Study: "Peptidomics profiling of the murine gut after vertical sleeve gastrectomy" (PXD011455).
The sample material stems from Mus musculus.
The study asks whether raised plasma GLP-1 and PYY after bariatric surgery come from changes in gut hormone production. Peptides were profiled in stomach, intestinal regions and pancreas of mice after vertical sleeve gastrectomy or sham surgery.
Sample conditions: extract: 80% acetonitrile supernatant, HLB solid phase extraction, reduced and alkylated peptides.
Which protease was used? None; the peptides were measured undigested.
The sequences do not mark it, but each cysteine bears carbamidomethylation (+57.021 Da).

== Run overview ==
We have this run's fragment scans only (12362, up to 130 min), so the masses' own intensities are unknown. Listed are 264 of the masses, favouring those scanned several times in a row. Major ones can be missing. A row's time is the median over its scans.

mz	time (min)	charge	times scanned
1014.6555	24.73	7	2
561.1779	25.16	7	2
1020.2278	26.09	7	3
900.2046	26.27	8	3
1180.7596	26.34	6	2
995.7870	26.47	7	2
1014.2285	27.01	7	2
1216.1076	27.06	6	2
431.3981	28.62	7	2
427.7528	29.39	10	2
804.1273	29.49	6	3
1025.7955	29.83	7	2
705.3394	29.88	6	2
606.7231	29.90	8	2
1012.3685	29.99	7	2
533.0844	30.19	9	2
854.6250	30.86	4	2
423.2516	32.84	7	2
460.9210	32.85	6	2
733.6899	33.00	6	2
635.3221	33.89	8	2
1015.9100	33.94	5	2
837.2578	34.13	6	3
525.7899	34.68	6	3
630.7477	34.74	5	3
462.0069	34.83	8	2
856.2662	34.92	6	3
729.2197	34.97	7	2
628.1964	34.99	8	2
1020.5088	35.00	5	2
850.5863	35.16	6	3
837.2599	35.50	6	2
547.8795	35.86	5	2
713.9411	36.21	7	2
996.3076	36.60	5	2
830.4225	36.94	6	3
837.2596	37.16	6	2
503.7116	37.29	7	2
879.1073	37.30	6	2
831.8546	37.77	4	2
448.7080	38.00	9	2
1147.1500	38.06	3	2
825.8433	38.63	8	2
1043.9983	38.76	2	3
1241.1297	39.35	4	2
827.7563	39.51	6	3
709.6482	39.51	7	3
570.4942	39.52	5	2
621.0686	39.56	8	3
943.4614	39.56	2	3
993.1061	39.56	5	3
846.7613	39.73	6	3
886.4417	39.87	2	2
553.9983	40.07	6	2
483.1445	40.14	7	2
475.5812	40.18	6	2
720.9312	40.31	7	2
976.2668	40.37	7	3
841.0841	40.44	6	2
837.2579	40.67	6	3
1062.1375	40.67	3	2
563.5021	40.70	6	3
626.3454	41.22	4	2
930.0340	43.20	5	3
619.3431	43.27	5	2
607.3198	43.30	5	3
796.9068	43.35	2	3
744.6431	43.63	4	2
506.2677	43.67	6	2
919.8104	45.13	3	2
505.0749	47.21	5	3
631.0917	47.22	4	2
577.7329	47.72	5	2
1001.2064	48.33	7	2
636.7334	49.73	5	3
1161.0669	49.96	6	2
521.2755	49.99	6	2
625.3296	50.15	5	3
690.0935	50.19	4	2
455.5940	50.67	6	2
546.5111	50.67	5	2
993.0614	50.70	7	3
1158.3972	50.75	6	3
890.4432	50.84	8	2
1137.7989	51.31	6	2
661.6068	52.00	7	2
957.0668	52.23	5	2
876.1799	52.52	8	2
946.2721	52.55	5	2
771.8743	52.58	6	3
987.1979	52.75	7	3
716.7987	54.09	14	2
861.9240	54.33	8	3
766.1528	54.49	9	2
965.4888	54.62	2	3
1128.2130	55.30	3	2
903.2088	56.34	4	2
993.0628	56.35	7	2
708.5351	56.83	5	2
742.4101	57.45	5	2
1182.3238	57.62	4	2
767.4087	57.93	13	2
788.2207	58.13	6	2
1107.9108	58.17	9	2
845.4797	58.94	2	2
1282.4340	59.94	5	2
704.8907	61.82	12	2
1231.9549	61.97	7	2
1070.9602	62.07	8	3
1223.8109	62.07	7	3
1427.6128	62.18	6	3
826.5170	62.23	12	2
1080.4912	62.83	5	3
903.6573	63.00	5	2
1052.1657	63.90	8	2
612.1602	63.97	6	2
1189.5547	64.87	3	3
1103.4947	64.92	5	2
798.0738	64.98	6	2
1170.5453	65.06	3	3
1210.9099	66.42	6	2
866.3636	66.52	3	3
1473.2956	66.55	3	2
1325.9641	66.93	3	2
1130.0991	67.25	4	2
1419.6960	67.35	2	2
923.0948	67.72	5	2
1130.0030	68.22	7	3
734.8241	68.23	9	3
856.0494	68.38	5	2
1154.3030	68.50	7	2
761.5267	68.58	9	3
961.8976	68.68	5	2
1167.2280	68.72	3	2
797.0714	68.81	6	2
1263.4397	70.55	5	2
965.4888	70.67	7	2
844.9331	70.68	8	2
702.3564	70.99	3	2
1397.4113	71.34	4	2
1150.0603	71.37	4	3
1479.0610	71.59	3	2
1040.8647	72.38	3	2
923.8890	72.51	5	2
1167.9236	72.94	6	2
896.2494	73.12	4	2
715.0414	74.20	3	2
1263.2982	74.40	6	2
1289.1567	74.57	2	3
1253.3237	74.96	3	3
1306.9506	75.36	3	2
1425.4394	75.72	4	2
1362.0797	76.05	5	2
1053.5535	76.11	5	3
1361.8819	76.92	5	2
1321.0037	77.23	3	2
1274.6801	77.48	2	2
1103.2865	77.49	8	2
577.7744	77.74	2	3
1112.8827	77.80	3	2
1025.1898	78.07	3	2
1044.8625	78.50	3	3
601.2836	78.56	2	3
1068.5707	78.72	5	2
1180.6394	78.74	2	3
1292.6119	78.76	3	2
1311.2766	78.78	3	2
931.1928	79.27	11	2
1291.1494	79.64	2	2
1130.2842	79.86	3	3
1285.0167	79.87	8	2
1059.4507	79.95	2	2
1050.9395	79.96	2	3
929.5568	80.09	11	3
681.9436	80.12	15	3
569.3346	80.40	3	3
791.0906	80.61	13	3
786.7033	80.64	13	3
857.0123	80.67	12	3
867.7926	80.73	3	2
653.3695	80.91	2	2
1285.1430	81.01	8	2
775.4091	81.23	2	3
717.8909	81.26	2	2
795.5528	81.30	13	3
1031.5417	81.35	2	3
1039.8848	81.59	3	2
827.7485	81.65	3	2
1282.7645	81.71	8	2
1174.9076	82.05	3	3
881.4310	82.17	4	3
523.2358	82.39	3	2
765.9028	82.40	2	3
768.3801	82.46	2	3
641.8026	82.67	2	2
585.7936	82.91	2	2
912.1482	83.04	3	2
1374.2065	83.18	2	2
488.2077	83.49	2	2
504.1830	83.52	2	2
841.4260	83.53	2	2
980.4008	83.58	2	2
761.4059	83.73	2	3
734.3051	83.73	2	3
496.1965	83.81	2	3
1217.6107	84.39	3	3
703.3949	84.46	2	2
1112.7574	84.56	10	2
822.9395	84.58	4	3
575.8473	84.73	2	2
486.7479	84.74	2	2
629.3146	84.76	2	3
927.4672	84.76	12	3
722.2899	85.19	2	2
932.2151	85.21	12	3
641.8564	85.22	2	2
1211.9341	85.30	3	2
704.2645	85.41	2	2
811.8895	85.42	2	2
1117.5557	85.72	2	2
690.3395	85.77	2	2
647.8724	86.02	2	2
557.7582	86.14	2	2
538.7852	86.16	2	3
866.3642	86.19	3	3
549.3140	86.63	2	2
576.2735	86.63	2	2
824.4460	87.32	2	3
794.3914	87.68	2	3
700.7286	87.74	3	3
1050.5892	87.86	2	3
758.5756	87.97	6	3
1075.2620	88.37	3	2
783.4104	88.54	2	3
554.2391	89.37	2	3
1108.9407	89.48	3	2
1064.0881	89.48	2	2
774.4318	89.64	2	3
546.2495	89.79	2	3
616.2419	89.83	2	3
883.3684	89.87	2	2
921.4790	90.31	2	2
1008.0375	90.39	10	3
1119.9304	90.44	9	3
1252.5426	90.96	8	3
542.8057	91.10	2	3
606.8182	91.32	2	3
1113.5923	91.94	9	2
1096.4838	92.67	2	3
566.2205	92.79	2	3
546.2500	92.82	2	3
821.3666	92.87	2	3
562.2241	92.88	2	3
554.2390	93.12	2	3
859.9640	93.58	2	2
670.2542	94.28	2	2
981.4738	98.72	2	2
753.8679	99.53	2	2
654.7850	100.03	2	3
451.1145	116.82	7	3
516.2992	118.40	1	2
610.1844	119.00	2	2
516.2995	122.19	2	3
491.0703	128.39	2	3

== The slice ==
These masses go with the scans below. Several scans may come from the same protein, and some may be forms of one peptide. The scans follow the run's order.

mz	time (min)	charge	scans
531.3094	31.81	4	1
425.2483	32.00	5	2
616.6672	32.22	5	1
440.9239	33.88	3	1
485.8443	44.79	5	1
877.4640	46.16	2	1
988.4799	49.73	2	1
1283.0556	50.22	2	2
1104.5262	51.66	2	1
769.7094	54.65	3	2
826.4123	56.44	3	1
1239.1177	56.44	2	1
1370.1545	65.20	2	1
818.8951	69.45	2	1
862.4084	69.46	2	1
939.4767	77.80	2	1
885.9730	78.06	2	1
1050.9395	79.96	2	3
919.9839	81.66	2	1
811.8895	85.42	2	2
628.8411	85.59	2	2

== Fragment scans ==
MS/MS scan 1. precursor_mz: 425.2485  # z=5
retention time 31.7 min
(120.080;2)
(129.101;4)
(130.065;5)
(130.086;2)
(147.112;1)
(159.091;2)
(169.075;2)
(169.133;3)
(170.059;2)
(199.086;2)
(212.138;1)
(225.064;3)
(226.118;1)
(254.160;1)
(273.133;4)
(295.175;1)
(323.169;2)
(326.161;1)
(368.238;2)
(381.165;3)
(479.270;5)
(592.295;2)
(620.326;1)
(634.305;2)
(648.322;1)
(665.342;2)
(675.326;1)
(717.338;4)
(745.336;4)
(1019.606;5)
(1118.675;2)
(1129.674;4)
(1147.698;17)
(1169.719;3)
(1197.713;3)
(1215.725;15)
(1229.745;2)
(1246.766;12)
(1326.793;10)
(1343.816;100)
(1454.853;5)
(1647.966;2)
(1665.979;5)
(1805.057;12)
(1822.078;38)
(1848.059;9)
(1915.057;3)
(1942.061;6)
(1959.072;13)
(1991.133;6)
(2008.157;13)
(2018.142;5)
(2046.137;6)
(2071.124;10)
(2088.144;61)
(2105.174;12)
Shortlist: {"NWRPPQPVKGRVVRASFK": "90%"}
Protein: Carbonic anhydrase 3 (Ca3, P16015)
Matched peaks: 120.08 imm F | 129.10 y1-18 | 130.09 y1-17 | 147.11 y1 | 159.09 imm W | 226.12 int PQ | 254.16 int RP | 273.13 a2 | 323.17 int PPQ | 479.27 int RPPQ | 634.31 b5-17 | 1019.61 y9 | 1147.70 y10 | 1229.75 y11-17 | 1246.77 y11 | 1326.79 y12-17 | 1343.82 y12 | 1454.85 y13-17 | 1647.97 y15-18 | 1665.98 y15 | 1805.06 y16-17 | 1822.08 y16 | 1959.07 b17-17 | 1991.13 y17-17 | 2008.16 y17

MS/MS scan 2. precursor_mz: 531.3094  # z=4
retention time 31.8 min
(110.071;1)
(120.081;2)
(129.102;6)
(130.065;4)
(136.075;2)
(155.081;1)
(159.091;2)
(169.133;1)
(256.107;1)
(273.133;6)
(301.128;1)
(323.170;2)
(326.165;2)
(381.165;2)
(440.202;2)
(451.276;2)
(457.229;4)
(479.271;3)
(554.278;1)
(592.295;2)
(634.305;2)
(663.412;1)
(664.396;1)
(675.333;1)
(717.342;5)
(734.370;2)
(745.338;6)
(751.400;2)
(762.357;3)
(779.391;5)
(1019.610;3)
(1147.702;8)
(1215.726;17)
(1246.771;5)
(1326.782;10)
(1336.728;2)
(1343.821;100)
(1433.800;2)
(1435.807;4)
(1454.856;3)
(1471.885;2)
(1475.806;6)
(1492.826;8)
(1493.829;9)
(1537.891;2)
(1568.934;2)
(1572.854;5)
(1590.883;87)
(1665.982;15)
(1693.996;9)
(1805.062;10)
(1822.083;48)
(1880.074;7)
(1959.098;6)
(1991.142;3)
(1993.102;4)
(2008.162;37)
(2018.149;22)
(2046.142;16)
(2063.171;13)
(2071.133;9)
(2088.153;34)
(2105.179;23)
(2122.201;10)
The same neutral mass as scan 1, in a different charge state and at about the same time. Recurring here: scan 1's y9, y10, y11, y12, y15, y16 and y17.
Shortlist: {"NWRPPQPVKGRVVRASFK": "99%"}
Protein: Carbonic anhydrase 3 (Ca3, P16015)
Matched peaks: 120.08 imm F | 129.10 y1-18 | 159.09 imm W | 273.13 a2 | 301.13 b2 | 323.17 int PPQ | 440.20 b3-17 | 457.23 b3 | 479.27 int RPPQ | 554.28 b4 | 634.31 b5-17 | 663.41 y12-18^2+ | 751.40 a6 | 762.36 b6-17 | 779.39 b6 | 1019.61 y9 | 1147.70 y10 | 1246.77 y11 | 1343.82 y12 | 1454.86 y13-17 | 1471.89 y13 | 1568.93 y14 | 1665.98 y15 | 1805.06 y16-17 | 1822.08 y16 | 1991.14 y17-17 | 2008.16 y17 | 2122.20 parent

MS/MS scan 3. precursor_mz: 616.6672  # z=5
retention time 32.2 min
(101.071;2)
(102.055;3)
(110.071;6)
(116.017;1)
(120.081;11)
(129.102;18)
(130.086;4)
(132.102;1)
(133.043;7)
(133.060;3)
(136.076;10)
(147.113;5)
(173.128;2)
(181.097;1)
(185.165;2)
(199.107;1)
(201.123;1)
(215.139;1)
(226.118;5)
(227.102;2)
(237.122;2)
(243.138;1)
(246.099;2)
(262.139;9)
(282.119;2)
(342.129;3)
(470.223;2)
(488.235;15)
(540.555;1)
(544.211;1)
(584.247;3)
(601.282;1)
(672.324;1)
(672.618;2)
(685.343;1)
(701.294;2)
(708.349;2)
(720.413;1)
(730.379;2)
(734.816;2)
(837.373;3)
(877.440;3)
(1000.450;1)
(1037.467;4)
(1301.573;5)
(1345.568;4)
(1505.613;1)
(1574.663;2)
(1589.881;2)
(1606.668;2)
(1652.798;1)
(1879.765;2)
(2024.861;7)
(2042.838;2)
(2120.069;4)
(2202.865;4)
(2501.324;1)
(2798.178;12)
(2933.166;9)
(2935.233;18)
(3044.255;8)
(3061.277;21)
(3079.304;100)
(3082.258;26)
Shortlist: {"GSHFDRHYCGKCCLTYCFNKPEDK": "99%"}
Protein: Ubiquitin-ribosomal protein eS31 fusion protein (Rps27a, P62983)
Matched peaks: 102.06 imm E | 110.07 imm H | 120.08 imm F | 129.10 y1-18 | 130.09 y1-17 | 133.04 imm C(cam) | 136.08 imm Y | 147.11 y1 | 262.14 y2 | 282.12 b3 | 342.13 int PED | 470.22 y4-18 | 488.24 y4 | 544.21 b5 | 730.38 y6 | 837.37 b7 | 877.44 y7 | 1000.45 b8 | 1037.47 y8 | 1301.57 y10 | 1345.57 b11 | 1505.61 b12 | 1879.77 b15 | 2042.84 b16 | 2202.87 b17 | 2798.18 y21 | 2933.17 b23 | 2935.23 y22 | 3079.30 parent

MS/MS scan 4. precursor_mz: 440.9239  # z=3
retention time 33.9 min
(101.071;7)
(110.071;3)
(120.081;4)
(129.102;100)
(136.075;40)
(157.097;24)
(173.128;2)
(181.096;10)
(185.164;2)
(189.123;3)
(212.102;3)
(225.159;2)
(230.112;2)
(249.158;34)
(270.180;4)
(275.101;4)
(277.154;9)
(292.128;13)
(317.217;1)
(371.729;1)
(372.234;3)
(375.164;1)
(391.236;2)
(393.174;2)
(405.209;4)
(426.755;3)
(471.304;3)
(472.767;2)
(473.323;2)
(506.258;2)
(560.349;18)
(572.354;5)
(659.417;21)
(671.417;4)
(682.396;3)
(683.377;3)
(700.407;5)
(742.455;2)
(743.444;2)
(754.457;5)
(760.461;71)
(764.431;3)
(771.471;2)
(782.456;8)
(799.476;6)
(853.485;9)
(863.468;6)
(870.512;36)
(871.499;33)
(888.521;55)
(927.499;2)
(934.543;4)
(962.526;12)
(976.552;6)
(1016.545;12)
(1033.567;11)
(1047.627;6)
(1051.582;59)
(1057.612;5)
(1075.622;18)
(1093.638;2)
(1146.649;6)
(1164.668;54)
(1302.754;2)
Shortlist: {"GVLYQTVSRKVA": "99%"}
Protein: Collagen alpha-1(VI) chain (Col6a1, Q04857)
Matched peaks: 101.07 imm Q | 129.10 a2 | 136.08 imm Y | 157.10 b2 | 189.12 y2 | 212.10 int QT-18 | 230.11 int QT | 249.16 int LY-28 | 270.18 b3 | 277.15 int LY | 292.13 int YQ | 317.22 y3 | 371.73 y7-18^2+ | 372.23 int SRK | 375.16 int YQT-18 | 393.17 int YQT | 405.21 int LYQ | 471.30 int VSRK | 506.26 int LYQT | 560.35 y5 | 659.42 y6 | 742.46 y7-18 | 743.44 y7-17 | 760.46 y7 | 870.51 y8-18 | 871.50 y8-17 | 888.52 y8 | 1033.57 y9-18 | 1051.58 y9 | 1146.65 y10-18 | 1164.67 y10

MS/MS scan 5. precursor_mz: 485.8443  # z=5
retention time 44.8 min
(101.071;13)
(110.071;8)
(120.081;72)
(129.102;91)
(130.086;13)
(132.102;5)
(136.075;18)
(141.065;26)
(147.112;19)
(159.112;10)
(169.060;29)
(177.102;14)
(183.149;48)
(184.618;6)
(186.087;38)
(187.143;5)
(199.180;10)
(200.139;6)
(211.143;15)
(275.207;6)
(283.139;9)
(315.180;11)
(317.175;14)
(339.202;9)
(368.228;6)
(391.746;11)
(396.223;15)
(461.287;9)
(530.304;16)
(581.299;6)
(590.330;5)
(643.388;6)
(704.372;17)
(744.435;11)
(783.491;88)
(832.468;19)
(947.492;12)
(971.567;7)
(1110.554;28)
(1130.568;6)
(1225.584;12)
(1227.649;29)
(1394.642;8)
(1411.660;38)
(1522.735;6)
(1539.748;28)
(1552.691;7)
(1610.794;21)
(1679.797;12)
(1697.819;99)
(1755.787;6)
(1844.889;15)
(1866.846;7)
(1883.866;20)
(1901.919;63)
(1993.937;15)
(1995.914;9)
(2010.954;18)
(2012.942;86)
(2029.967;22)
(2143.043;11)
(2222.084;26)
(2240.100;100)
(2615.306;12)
Shortlist: {"ANPIQGFSAKWDYDKNEWKK": "99%"}
Protein: Cytochrome c oxidase subunit 4 isoform 1, mitochondrial (Cox4i1, P19783)
Matched peaks: 101.07 imm Q | 120.08 imm F | 129.10 y1-18 | 130.09 y1-17 | 136.08 imm Y | 147.11 y1 | 169.06 b2-17 | 183.15 int PI-28 | 186.09 b2 | 200.14 int AK | 211.14 int PI | 275.21 y2 | 283.14 b3 | 315.18 int KW | 339.20 int PIQ | 368.23 a4 | 396.22 b4 | 461.29 y3 | 581.30 b6 | 590.33 y4 | 704.37 y5 | 832.47 y6 | 947.49 y7 | 1110.55 y8 | 1225.58 y9 | 1394.64 y10-17 | 1411.66 y10 | 1522.74 y11-17 | 1539.75 y11 | 1610.79 y12 | 1697.82 y13 | 1844.89 y14 | 1901.92 y15 | 2012.94 y16-17 | 2029.97 y16 | 2143.04 y17 | 2222.08 y18-18 | 2240.10 y18

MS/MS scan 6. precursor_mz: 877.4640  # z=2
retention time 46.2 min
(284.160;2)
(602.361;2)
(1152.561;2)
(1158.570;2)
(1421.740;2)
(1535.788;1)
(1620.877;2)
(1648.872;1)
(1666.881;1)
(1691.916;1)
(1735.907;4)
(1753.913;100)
Shortlist: {"[Acetyl]-AVAVGRPSNEELRNLS": "90%"}
Protein: Septin-11 (Septin11, Q8C1B7)
Matched peaks: 284.16 b3 | 602.36 y5 | 1152.56 b11 | 1158.57 y10 | 1421.74 b13 | 1535.79 b14 | 1620.88 a15 | 1648.87 b15 | 1753.91 parent

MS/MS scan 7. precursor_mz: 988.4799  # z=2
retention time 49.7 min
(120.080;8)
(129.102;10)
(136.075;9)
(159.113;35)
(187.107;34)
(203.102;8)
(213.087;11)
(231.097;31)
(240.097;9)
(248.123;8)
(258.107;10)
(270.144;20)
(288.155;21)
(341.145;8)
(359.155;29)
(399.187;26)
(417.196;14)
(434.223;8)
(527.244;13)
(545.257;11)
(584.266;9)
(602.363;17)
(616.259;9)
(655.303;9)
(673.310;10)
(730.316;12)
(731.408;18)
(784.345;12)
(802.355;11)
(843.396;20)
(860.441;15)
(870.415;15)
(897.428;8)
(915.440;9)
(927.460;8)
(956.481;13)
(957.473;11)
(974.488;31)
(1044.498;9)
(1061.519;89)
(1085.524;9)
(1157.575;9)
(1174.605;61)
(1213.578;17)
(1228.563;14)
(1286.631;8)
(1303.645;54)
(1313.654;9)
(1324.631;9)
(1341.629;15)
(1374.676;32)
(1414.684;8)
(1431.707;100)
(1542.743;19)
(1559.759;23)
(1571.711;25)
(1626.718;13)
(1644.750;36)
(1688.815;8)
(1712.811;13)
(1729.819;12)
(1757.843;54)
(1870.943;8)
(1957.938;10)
Shortlist: {"SVTEQGAELSNEERNLLS": "99%"}
Protein: 14-3-3 protein zeta/delta (Ywhaz, P63101)
Matched peaks: 159.11 a2 | 187.11 b2 | 203.10 int TE-28 | 213.09 int TE-18 | 231.10 int TE | 240.10 int EQ-18 | 258.11 int EQ | 270.14 b3-18 | 288.16 b3 | 341.15 int TEQ-18 | 359.16 int TEQ | 399.19 b4-18 | 417.20 b4 | 527.24 b5-18 | 545.26 b5 | 584.27 b6-18 | 602.36 y5 | 655.30 b7-18 | 673.31 b7 | 731.41 y6 | 784.35 b8-18 | 802.36 b8 | 860.44 y7 | 870.42 b16-18^2+ | 897.43 b9-18 | 915.44 b9 | 927.46 b17-17^2+ | 956.48 y8-18 | 957.47 y8-17 | 974.49 y8 | 1044.50 y9-17 | 1061.52 y9 | 1157.58 y10-17 | 1174.61 y10 | 1286.63 y11-17 | 1303.65 y11 | 1374.68 y12 | 1414.68 y13-17 | 1431.71 y13 | 1542.74 y14-17 | 1559.76 y14 | 1626.72 b15-18 | 1644.75 b15 | 1688.82 y15 | 1757.84 b16 | 1870.94 b17

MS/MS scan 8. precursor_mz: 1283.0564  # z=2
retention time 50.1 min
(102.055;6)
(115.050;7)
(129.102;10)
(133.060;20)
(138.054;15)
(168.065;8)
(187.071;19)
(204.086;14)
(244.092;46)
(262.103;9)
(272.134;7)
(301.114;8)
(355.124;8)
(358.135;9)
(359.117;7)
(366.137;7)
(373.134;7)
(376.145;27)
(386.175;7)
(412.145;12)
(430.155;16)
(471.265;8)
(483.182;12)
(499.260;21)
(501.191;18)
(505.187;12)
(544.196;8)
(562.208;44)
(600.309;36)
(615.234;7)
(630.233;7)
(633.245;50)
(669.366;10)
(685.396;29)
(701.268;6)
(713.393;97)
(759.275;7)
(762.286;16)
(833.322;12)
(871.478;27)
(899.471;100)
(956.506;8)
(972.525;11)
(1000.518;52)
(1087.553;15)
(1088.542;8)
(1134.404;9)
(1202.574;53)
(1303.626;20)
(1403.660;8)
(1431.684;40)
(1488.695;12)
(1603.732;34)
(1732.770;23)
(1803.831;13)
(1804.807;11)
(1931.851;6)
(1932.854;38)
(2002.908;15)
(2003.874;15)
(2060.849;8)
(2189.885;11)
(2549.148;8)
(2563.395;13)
Shortlist: {"RDNLTLWTSDTQGDEAEAGEGGEN": "99%"}
Protein: 14-3-3 protein zeta/delta (Ywhaz, P63101)
Matched peaks: 102.06 imm E | 115.05 y1-18 | 133.06 y1 | 187.07 int GE | 244.09 y2-18 | 262.10 y2 | 272.13 b2 | 301.11 y3-18 | 358.14 y4-18 | 359.12 y4-17 | 373.13 int GDEA | 376.15 y4 | 386.18 b3 | 430.16 int QGDE | 471.27 a4 | 499.26 b4 | 505.19 y5 | 544.20 y6-18 | 562.21 y6 | 600.31 b5 | 615.23 y7-18 | 633.25 y7 | 685.40 a6 | 713.39 b6 | 762.29 y8 | 833.32 y9 | 871.48 a7 | 899.47 b7 | 972.53 a8 | 1000.52 b8 | 1087.55 b9 | 1134.40 y12 | 1202.57 b10 | 1303.63 b11 | 1431.68 b12 | 1488.70 b13 | 1603.73 b14 | 1732.77 b15 | 1932.85 b17 | 2003.87 b18

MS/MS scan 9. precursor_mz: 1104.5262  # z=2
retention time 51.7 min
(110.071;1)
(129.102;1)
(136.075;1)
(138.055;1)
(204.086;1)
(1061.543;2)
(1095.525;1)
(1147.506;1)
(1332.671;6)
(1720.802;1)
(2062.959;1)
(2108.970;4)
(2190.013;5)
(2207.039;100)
Shortlist: {"SYYTVFDRDNNRVGFANAV": "60%"}
Protein: Cathepsin D (Ctsd, P18242), if the peptide is right
Matched peaks: 136.08 imm Y | 1061.54 y10 | 1095.53 parent-18^2+ | 1147.51 b9 | 1332.67 y12

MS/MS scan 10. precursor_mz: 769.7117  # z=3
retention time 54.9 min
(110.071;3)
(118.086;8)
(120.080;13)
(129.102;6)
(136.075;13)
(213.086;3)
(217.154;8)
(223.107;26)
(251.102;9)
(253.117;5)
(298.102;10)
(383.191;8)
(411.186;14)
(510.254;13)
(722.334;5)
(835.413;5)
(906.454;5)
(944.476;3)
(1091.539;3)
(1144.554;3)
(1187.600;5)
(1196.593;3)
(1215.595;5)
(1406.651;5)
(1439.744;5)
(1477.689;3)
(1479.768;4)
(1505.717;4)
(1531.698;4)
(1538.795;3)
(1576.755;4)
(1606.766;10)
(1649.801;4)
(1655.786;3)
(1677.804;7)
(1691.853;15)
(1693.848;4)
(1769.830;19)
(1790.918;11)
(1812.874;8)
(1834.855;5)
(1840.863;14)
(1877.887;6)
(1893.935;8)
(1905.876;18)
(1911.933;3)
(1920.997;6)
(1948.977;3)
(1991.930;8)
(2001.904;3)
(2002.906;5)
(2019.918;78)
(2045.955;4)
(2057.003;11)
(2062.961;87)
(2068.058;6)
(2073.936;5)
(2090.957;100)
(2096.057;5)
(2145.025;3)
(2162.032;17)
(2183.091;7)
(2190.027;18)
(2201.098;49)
Shortlist: {"SYYTVFDRDNNRVGFANAVV": "90%"}
Protein: Cathepsin D (Ctsd, P18242)
Matched peaks: 118.09 y1 | 120.08 imm F | 136.08 imm Y | 217.15 y2 | 223.11 a2 | 251.10 b2 | 1531.70 b12 | 1693.85 y15 | 1834.86 b15 | 1877.89 a16 | 1893.94 y17 | 1905.88 b16 | 1991.93 a17 | 2001.90 b17-18 | 2002.91 b17-17 | 2019.92 b17 | 2057.00 y18 | 2062.96 a18 | 2073.94 b18-17 | 2090.96 b18 | 2162.03 a19 | 2190.03 b19

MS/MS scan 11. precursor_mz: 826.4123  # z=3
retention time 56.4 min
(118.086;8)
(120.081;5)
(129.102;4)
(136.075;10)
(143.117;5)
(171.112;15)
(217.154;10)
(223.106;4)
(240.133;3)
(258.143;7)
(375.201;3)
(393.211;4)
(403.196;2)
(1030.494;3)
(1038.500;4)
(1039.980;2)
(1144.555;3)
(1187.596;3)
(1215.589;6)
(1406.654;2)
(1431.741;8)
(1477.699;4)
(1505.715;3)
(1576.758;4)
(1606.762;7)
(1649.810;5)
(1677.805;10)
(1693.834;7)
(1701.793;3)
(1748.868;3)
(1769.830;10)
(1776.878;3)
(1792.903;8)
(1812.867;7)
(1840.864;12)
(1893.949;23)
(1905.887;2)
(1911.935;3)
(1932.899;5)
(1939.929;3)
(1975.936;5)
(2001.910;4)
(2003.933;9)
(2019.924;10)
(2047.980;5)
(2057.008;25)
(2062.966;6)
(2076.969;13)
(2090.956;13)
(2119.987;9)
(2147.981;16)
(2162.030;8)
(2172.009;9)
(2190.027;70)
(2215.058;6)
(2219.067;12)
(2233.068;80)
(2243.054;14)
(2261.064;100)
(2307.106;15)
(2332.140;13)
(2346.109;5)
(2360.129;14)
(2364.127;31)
Relative to scan 10, the neutral mass is about 170.10 Da heavier. The peaks in common include scan 10's y1, y2, y15, y17 and y18. Moved by the same mass: scan 10's b12 to 1701.79 (b14 here), b17 to 2190.03 (b19 here), b18 to 2261.06 (b20 here), b19 to 2360.13 (b21 here).
Shortlist: {"IGSYYTVFDRDNNRVGFANAVV": "99%"}
Protein: Cathepsin D (Ctsd, P18242)
Matched peaks: 118.09 y1 | 120.08 imm F | 136.08 imm Y | 143.12 a2 | 171.11 b2 | 217.15 y2 | 240.13 b3-18 | 258.14 b3 | 375.20 int VGFA | 403.20 b4-18 | 1038.50 b18^2+ | 1431.74 y13 | 1693.83 y15 | 1701.79 b14 | 1792.90 y16 | 1840.86 b16-17 | 1893.95 y17 | 2057.01 y18 | 2162.03 a19 | 2172.01 b19-18 | 2190.03 b19 | 2233.07 a20 | 2243.05 b20-18 | 2261.06 b20 | 2307.11 y20 | 2332.14 a21 | 2346.11 y21-18 | 2360.13 b21 | 2364.13 y21

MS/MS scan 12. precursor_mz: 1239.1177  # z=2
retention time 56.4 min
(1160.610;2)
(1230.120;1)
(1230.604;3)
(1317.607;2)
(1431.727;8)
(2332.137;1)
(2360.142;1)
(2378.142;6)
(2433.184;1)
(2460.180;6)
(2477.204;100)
Shortlist: {"IGSYYTVFDRDNNRVGFANAVV": "60%"}
Protein: Cathepsin D (Ctsd, P18242), if the peptide is right
Matched peaks: 1160.61 y11 | 1230.12 parent-18^2+ | 1230.60 parent-17^2+ | 1317.61 b11 | 1431.73 y13 | 2332.14 a21 | 2360.14 b21

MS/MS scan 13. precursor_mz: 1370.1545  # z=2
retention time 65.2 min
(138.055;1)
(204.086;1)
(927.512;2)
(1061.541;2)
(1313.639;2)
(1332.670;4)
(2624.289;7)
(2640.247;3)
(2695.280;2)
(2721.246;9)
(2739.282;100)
Shortlist: {"DVFIGSYYTVFDRDNNRVGFANAV": "60%"}
Protein: Cathepsin D (Ctsd, P18242), if the peptide is right
Matched peaks: 1061.54 y10 | 1332.67 y12 | 2624.29 y23

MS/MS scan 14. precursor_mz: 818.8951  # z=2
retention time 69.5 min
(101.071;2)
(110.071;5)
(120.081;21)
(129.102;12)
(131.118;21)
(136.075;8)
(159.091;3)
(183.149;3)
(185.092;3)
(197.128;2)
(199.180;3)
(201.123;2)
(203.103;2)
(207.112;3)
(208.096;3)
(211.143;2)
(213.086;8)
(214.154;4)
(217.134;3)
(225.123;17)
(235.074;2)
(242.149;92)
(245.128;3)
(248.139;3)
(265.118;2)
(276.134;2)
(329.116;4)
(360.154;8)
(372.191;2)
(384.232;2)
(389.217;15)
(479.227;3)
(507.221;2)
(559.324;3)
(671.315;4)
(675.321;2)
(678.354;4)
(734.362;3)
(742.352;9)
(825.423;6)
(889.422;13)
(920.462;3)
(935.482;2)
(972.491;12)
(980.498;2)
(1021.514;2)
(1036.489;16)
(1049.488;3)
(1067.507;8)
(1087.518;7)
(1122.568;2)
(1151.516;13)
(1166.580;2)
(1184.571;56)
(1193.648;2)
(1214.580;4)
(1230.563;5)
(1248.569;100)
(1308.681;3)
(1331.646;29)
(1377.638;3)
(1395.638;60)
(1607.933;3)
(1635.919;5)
Shortlist: {"LQFPDFFARVSM[Oxidation]Y": "99%"}
Protein: Myeloblastin (Prtn3, Q61096)
Matched peaks: 101.07 imm Q | 120.08 imm F | 136.08 imm Y | 185.09 int PD-28 | 213.09 int PD | 214.15 a2 | 217.13 int FP-28 | 225.12 b2-17 | 235.07 int SM[Oxidation] | 242.15 b2 | 245.13 int FP | 248.14 int QF-28 | 265.12 y2-64 | 276.13 int QF | 329.12 y2 | 360.15 int FPD | 372.19 b3-17 | 389.22 b3 | 507.22 int FPDF | 671.32 y5 | 678.35 y6-64 | 734.36 int PDFFAR | 742.35 y6 | 825.42 y7-64 | 889.42 y7 | 972.49 y8-64 | 1036.49 y8 | 1087.52 y9-64 | 1122.57 b9 | 1151.52 y9 | 1184.57 y10-64 | 1230.56 y10-18 | 1248.57 y10 | 1308.68 b11 | 1331.65 y11-64 | 1395.64 y11

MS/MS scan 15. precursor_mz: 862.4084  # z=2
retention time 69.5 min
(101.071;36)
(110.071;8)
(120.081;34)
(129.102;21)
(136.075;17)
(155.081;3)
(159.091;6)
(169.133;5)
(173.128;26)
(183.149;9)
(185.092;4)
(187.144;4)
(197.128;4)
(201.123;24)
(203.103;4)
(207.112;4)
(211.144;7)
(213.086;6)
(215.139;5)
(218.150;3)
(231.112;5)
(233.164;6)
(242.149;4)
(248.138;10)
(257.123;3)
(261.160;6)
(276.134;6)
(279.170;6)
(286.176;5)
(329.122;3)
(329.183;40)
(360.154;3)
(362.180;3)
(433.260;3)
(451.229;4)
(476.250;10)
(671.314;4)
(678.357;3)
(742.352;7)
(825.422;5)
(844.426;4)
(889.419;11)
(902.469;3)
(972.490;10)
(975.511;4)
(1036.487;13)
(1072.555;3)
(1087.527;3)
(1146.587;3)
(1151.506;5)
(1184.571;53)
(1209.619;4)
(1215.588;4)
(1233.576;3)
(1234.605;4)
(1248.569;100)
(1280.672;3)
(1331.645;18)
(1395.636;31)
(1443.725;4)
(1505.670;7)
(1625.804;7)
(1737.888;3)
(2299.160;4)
Against scan 14, the neutral mass is about 87.03 Da heavier. Recurring here: scan 14's y5, y6, y7, y8, y9, y10 and y11. Shifted by that mass: scan 14's b2 to 329.18 (b3 here), b3 to 476.25 (b4 here), b9 to 1209.62 (b10 here).
Shortlist: {"SLQFPDFFARVSM[Oxidation]Y": "99%"}
Protein: Myeloblastin (Prtn3, Q61096)
Matched peaks: 101.07 imm Q | 120.08 imm F | 136.08 imm Y | 173.13 a2 | 185.09 int PD-28 | 201.12 b2 | 213.09 int PD | 242.15 int LQ | 248.14 int QF-28 | 276.13 int QF | 329.18 b3 | 360.15 int FPD | 476.25 b4 | 671.31 y5 | 678.36 y6-64 | 742.35 y6 | 825.42 y7-64 | 889.42 y7 | 972.49 y8-64 | 1036.49 y8 | 1151.51 y9 | 1184.57 y10-64 | 1209.62 b10 | 1248.57 y10 | 1331.65 y11-64 | 1395.64 y11 | 1505.67 y12-18

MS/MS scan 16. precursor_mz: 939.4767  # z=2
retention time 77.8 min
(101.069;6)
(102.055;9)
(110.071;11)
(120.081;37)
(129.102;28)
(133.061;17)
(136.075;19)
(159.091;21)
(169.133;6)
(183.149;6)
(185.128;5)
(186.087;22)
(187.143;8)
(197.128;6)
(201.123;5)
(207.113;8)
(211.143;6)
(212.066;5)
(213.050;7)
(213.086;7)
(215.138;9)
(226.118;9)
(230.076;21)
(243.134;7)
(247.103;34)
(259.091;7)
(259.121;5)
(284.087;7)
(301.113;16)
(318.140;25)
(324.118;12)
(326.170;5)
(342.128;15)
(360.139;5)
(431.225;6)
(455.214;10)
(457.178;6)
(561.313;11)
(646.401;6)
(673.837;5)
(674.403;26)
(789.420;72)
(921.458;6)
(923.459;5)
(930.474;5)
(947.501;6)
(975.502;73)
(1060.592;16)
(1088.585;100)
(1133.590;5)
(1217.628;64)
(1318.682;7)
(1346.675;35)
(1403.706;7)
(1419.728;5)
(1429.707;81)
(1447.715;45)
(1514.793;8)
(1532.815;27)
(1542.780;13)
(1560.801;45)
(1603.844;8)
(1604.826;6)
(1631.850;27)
Shortlist: {"RVSAFIDWIEETIANN": "99%"}
Protein: Chymotrypsin-like elastase family member 3B (Cela3b, Q9CQ52)
Matched peaks: 102.06 imm E | 120.08 imm F | 133.06 y1 | 159.09 imm W | 185.13 int IA | 186.09 int AN | 187.14 int TI-28 | 197.13 int TI-18 | 215.14 int TI | 230.08 y2-17 | 243.13 int IE | 247.10 y2 | 259.09 int EE | 301.11 y3-17 | 318.14 y3 | 342.13 int EET-18 | 360.14 int EET | 431.23 y4 | 561.31 b5 | 646.40 a6 | 673.84 b11^2+ | 674.40 b6 | 789.42 b7 | 930.47 parent-18^2+ | 947.50 a8 | 975.50 b8 | 1060.59 a9 | 1088.59 b9 | 1217.63 b10 | 1318.68 a11 | 1346.68 b11 | 1419.73 a12 | 1429.71 b12-18 | 1447.72 b12 | 1532.82 a13 | 1542.78 b13-18 | 1560.80 b13 | 1603.84 a14 | 1631.85 b14

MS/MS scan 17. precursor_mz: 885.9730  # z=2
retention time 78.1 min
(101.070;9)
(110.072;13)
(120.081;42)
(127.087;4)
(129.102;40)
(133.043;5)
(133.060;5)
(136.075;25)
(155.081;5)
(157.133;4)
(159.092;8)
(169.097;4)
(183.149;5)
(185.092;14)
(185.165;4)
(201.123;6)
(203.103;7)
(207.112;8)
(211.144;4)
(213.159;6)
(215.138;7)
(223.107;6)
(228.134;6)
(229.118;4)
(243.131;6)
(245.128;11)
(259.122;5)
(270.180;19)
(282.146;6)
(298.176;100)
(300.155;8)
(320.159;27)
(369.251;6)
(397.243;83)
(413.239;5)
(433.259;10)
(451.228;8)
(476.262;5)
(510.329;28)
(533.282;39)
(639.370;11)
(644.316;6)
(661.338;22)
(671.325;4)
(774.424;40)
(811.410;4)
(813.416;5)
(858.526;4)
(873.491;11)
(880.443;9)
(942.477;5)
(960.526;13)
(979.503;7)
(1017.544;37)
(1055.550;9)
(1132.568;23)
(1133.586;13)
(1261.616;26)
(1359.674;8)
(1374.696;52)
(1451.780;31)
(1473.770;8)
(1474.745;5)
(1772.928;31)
Shortlist: {"[Acetyl]-AALVLEDGSVLQGRPFG": "99%"}
Protein: Multifunctional protein CAD (Cad, B2RQC6)
Matched peaks: 101.07 imm Q | 120.08 imm F | 185.09 b2 | 185.17 int LV-28 | 213.16 int LV | 215.14 int LE-28 | 223.11 y2 | 243.13 int LE | 245.13 int PF | 270.18 a3 | 298.18 b3 | 320.16 y3 | 369.25 a4 | 397.24 b4 | 476.26 y4 | 510.33 b5 | 533.28 y5 | 639.37 b6 | 644.32 y6-17 | 661.34 y6 | 774.42 y7 | 811.41 b8 | 873.49 y8 | 880.44 b9-18 | 960.53 y9 | 979.50 b10-18 | 1017.54 y10 | 1132.57 y11 | 1261.62 y12 | 1374.70 y13 | 1451.78 b14 | 1473.77 y14

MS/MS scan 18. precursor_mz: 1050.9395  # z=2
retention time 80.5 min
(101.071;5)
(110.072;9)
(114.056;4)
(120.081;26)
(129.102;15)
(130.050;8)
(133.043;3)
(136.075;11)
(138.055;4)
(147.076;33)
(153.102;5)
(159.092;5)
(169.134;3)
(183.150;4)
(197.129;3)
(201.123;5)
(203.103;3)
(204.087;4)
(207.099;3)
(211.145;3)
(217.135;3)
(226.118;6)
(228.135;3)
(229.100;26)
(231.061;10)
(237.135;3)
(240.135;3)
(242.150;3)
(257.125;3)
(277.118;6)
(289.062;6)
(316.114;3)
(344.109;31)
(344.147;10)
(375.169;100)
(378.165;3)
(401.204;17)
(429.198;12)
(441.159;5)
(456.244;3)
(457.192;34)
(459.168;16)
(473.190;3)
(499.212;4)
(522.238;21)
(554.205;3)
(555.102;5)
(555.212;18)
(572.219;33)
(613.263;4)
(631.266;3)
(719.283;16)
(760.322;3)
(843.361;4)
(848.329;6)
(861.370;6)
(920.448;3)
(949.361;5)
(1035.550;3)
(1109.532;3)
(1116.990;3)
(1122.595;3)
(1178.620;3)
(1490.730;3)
Shortlist: {"[Acetyl]-ADDLDFETGDAGASATFPMQ": "99%"}
Protein: Eukaryotic translation initiation factor 5A-1 (Eif5a, P63242)
Matched peaks: 101.07 imm Q | 114.06 b1 | 120.08 imm F | 130.05 y1-17 | 147.08 y1 | 229.10 int PM | 231.06 int DD | 277.12 int FE | 316.11 a3 | 344.11 b3 | 344.15 int DDL | 375.17 y3 | 378.17 int FET | 429.20 a4 | 457.19 b4 | 459.17 int DDLD | 522.24 y4 | 554.21 b5-18 | 572.22 b5 | 719.28 b6 | 848.33 b7

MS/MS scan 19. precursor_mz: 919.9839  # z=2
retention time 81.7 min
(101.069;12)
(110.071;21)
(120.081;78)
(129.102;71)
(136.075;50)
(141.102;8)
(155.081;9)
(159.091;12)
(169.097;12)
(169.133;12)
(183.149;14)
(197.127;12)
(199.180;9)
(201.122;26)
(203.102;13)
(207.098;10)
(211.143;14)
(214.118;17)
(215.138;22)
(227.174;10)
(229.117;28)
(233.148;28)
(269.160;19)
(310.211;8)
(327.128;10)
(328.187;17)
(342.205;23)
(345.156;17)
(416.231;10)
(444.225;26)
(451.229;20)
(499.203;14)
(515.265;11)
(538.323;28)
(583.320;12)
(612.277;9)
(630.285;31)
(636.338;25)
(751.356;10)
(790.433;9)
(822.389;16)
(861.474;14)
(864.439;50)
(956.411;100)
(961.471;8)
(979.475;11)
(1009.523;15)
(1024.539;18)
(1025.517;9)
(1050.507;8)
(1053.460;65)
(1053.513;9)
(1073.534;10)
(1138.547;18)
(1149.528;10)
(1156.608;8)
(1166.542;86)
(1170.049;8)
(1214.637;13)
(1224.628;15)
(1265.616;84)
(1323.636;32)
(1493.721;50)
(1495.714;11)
Shortlist: {"GVGMVADPDNPLVLDILT": "99%"}
Protein: Dolichyl-diphosphooligosaccharide--protein glycosyltransferase 48 kDa subunit (Ddost, O54734)
Matched peaks: 129.10 a2 | 183.15 int PL-28 | 199.18 int IL-28 | 201.12 int LD-28 | 211.14 int PL | 214.12 b3 | 215.14 y2-18 | 227.17 int IL | 229.12 int LD | 233.15 y2 | 310.21 int PLV | 327.13 int PDN | 328.19 int VLD | 345.16 b4 | 416.23 a5 | 444.23 b5 | 515.27 b6 | 538.32 int PLVLD | 612.28 b7-18 | 630.29 b7 | 956.41 b10 | 1053.46 b11 | 1138.55 a12 | 1149.53 b12-17 | 1166.54 b12 | 1265.62 b13 | 1493.72 b15

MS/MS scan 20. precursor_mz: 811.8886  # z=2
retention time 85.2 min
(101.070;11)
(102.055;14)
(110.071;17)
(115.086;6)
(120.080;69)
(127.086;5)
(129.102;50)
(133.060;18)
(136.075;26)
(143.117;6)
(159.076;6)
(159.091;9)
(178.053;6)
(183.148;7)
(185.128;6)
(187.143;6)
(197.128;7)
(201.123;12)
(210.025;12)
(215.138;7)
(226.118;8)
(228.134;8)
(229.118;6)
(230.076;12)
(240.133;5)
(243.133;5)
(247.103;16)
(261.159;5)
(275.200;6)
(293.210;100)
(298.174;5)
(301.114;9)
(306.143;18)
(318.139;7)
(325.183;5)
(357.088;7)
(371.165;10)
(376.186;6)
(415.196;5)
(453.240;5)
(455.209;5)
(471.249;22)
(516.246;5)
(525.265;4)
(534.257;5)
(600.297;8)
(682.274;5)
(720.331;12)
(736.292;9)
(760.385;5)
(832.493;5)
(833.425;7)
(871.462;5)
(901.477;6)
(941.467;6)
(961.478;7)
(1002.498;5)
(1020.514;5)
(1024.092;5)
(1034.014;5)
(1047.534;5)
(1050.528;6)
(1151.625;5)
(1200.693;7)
Against scan 16, the neutral mass is about 255.18 Da lighter. Recurring here: that scan's y1, y2 and y3. Shifted by that mass: scan 16's b5 to 306.14 (b3 here), b7 to 534.26 (b5 here), b8 to 720.33 (b6 here).
Shortlist: {"SAFIDWIEETIANN": "99%"}
Protein: Chymotrypsin-like elastase family member 3B (Cela3b, Q9CQ52)
Matched peaks: 102.06 imm E | 120.08 imm F | 133.06 y1 | 159.08 b2 | 159.09 imm W | 230.08 y2-17 | 247.10 y2 | 301.11 y3-17 | 306.14 b3 | 318.14 y3 | 376.19 int FID | 415.20 int IDW | 516.25 b5-18 | 534.26 b5 | 720.33 b6

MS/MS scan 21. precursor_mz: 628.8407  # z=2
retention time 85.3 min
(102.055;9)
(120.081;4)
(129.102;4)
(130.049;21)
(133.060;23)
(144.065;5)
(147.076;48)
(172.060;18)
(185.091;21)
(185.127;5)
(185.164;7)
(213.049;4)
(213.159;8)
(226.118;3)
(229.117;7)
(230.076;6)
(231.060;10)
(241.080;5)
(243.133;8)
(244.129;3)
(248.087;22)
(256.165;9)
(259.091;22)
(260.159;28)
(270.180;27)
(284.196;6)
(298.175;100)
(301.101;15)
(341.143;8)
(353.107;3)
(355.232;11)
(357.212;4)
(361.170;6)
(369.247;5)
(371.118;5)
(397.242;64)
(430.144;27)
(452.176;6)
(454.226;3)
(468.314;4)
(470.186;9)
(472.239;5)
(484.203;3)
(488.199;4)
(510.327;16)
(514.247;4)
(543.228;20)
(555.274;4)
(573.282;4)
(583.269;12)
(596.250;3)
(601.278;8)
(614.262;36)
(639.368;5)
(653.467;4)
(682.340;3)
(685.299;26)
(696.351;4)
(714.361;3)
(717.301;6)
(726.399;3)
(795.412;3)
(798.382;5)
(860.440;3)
Against scan 17, the neutral mass is about 514.26 Da lighter. The peaks in common include scan 17's b2, b3, b4, b5 and b6. Shifted by that mass: scan 17's y6 to 147.08 (y1 here), y7 to 260.16 (y2 here), y13 to 860.44 (y8 here).
Shortlist: {"[Acetyl]-AALVLEDGSVLQ": "99%"}
Protein: Multifunctional protein CAD (Cad, B2RQC6)
Matched peaks: 102.06 imm E | 130.05 y1-17 | 147.08 y1 | 185.09 b2 | 185.13 int AL | 185.16 int LV-28 | 213.16 int LV | 226.12 int GSV-18 | 243.13 y2-17 | 244.13 int GSV | 260.16 y2 | 270.18 a3 | 284.20 int ALV | 298.18 b3 | 357.21 int GSVL | 369.25 a4 | 397.24 b4 | 510.33 b5 | 601.28 y6-17 | 639.37 b6 | 860.44 y8

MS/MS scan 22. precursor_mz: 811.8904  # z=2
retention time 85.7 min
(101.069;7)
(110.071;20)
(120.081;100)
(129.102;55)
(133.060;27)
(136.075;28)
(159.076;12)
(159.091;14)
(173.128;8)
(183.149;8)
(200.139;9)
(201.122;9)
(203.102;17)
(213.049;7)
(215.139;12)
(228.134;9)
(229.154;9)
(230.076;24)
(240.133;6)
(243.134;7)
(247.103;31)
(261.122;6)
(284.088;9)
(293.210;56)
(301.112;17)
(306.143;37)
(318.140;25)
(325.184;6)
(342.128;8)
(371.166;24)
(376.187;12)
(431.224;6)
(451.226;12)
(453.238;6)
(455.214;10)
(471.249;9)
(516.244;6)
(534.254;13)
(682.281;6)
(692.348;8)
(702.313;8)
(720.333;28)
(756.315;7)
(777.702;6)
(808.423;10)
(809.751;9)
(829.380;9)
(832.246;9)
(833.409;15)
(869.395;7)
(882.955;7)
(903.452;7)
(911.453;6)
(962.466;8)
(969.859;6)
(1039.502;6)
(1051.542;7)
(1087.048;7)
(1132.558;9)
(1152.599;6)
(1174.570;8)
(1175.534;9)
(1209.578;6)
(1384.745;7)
The same precursor as scan 20. The peaks in common include scan 20's b2, b3, b5, b6, y1, y2 and y3.
Shortlist: {"SAFIDWIEETIANN": "99%"}
Protein: Chymotrypsin-like elastase family member 3B (Cela3b, Q9CQ52)
Matched peaks: 120.08 imm F | 133.06 y1 | 159.08 b2 | 159.09 imm W | 215.14 int TI | 230.08 y2-17 | 243.13 int IE | 247.10 y2 | 301.11 y3-17 | 306.14 b3 | 318.14 y3 | 376.19 int FID | 431.22 y4 | 516.24 b5-18 | 534.25 b5 | 720.33 b6 | 833.41 b7 | 962.47 b8

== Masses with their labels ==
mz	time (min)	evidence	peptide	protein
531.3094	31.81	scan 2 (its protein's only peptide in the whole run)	NWRPPQPVKGRVVRASFK	Ca3 (rests on one peptide)
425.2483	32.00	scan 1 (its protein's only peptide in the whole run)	NWRPPQPVKGRVVRASFK	Ca3 (rests on one peptide)
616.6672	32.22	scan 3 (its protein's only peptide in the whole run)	GSHFDRHYCGKCCLTYCFNKPEDK	Rps27a (rests on one peptide)
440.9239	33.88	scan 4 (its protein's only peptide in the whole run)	GVLYQTVSRKVA	Col6a1 (rests on one peptide)
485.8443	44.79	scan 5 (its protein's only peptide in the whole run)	ANPIQGFSAKWDYDKNEWKK	Cox4i1 (rests on one peptide)
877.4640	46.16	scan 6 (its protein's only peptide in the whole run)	[Acetyl]-AVAVGRPSNEELRNLS	Septin11 (rests on one peptide)
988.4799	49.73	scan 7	SVTEQGAELSNEERNLLS	Ywhaz
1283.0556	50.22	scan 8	RDNLTLWTSDTQGDEAEAGEGGEN	Ywhaz
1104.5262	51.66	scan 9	SYYTVFDRDNNRVGFANAV (uncertain)	Ctsd, if the peptide is right
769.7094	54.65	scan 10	SYYTVFDRDNNRVGFANAVV	Ctsd
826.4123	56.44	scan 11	IGSYYTVFDRDNNRVGFANAVV	Ctsd
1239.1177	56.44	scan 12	IGSYYTVFDRDNNRVGFANAVV (uncertain)	Ctsd, if the peptide is right
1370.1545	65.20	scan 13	DVFIGSYYTVFDRDNNRVGFANAV (uncertain)	Ctsd, if the peptide is right
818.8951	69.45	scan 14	LQFPDFFARVSM[Oxidation]Y	Prtn3
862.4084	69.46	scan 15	SLQFPDFFARVSM[Oxidation]Y	Prtn3
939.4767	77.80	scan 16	RVSAFIDWIEETIANN	Cela3b
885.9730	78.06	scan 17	[Acetyl]-AALVLEDGSVLQGRPFG	Cad
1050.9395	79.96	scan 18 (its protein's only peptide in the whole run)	[Acetyl]-ADDLDFETGDAGASATFPMQ	Eif5a (rests on one peptide)
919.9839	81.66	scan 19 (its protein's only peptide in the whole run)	GVGMVADPDNPLVLDILT	Ddost (rests on one peptide)
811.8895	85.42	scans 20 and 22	SAFIDWIEETIANN	Cela3b
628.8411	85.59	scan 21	[Acetyl]-AALVLEDGSVLQ	Cad

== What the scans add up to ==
- Scans 7 and 8: 2 peptides of 14-3-3 protein zeta/delta (Ywhaz, P63101). These scans cover residues 28-45 and 222-245 of its 245 residues.
- Scans 10 and 11: 2 peptides of Cathepsin D (Ctsd, P18242). These scans cover residues 388-409 of its 410 residues. Scans 9, 12 and 13 may belong here too.
- Scans 14 and 15: 2 peptides of Myeloblastin (Prtn3, Q61096). These scans cover residues 228-241 of its 254 residues.
- Scans 16, 20 and 22: 2 peptides of Chymotrypsin-like elastase family member 3B (Cela3b, Q9CQ52). These scans cover residues 254-269 of its 269 residues.
- Scans 17 and 21: 2 peptides of Multifunctional protein CAD (Cad, B2RQC6). These scans cover residues 2-18 of its 2225 residues.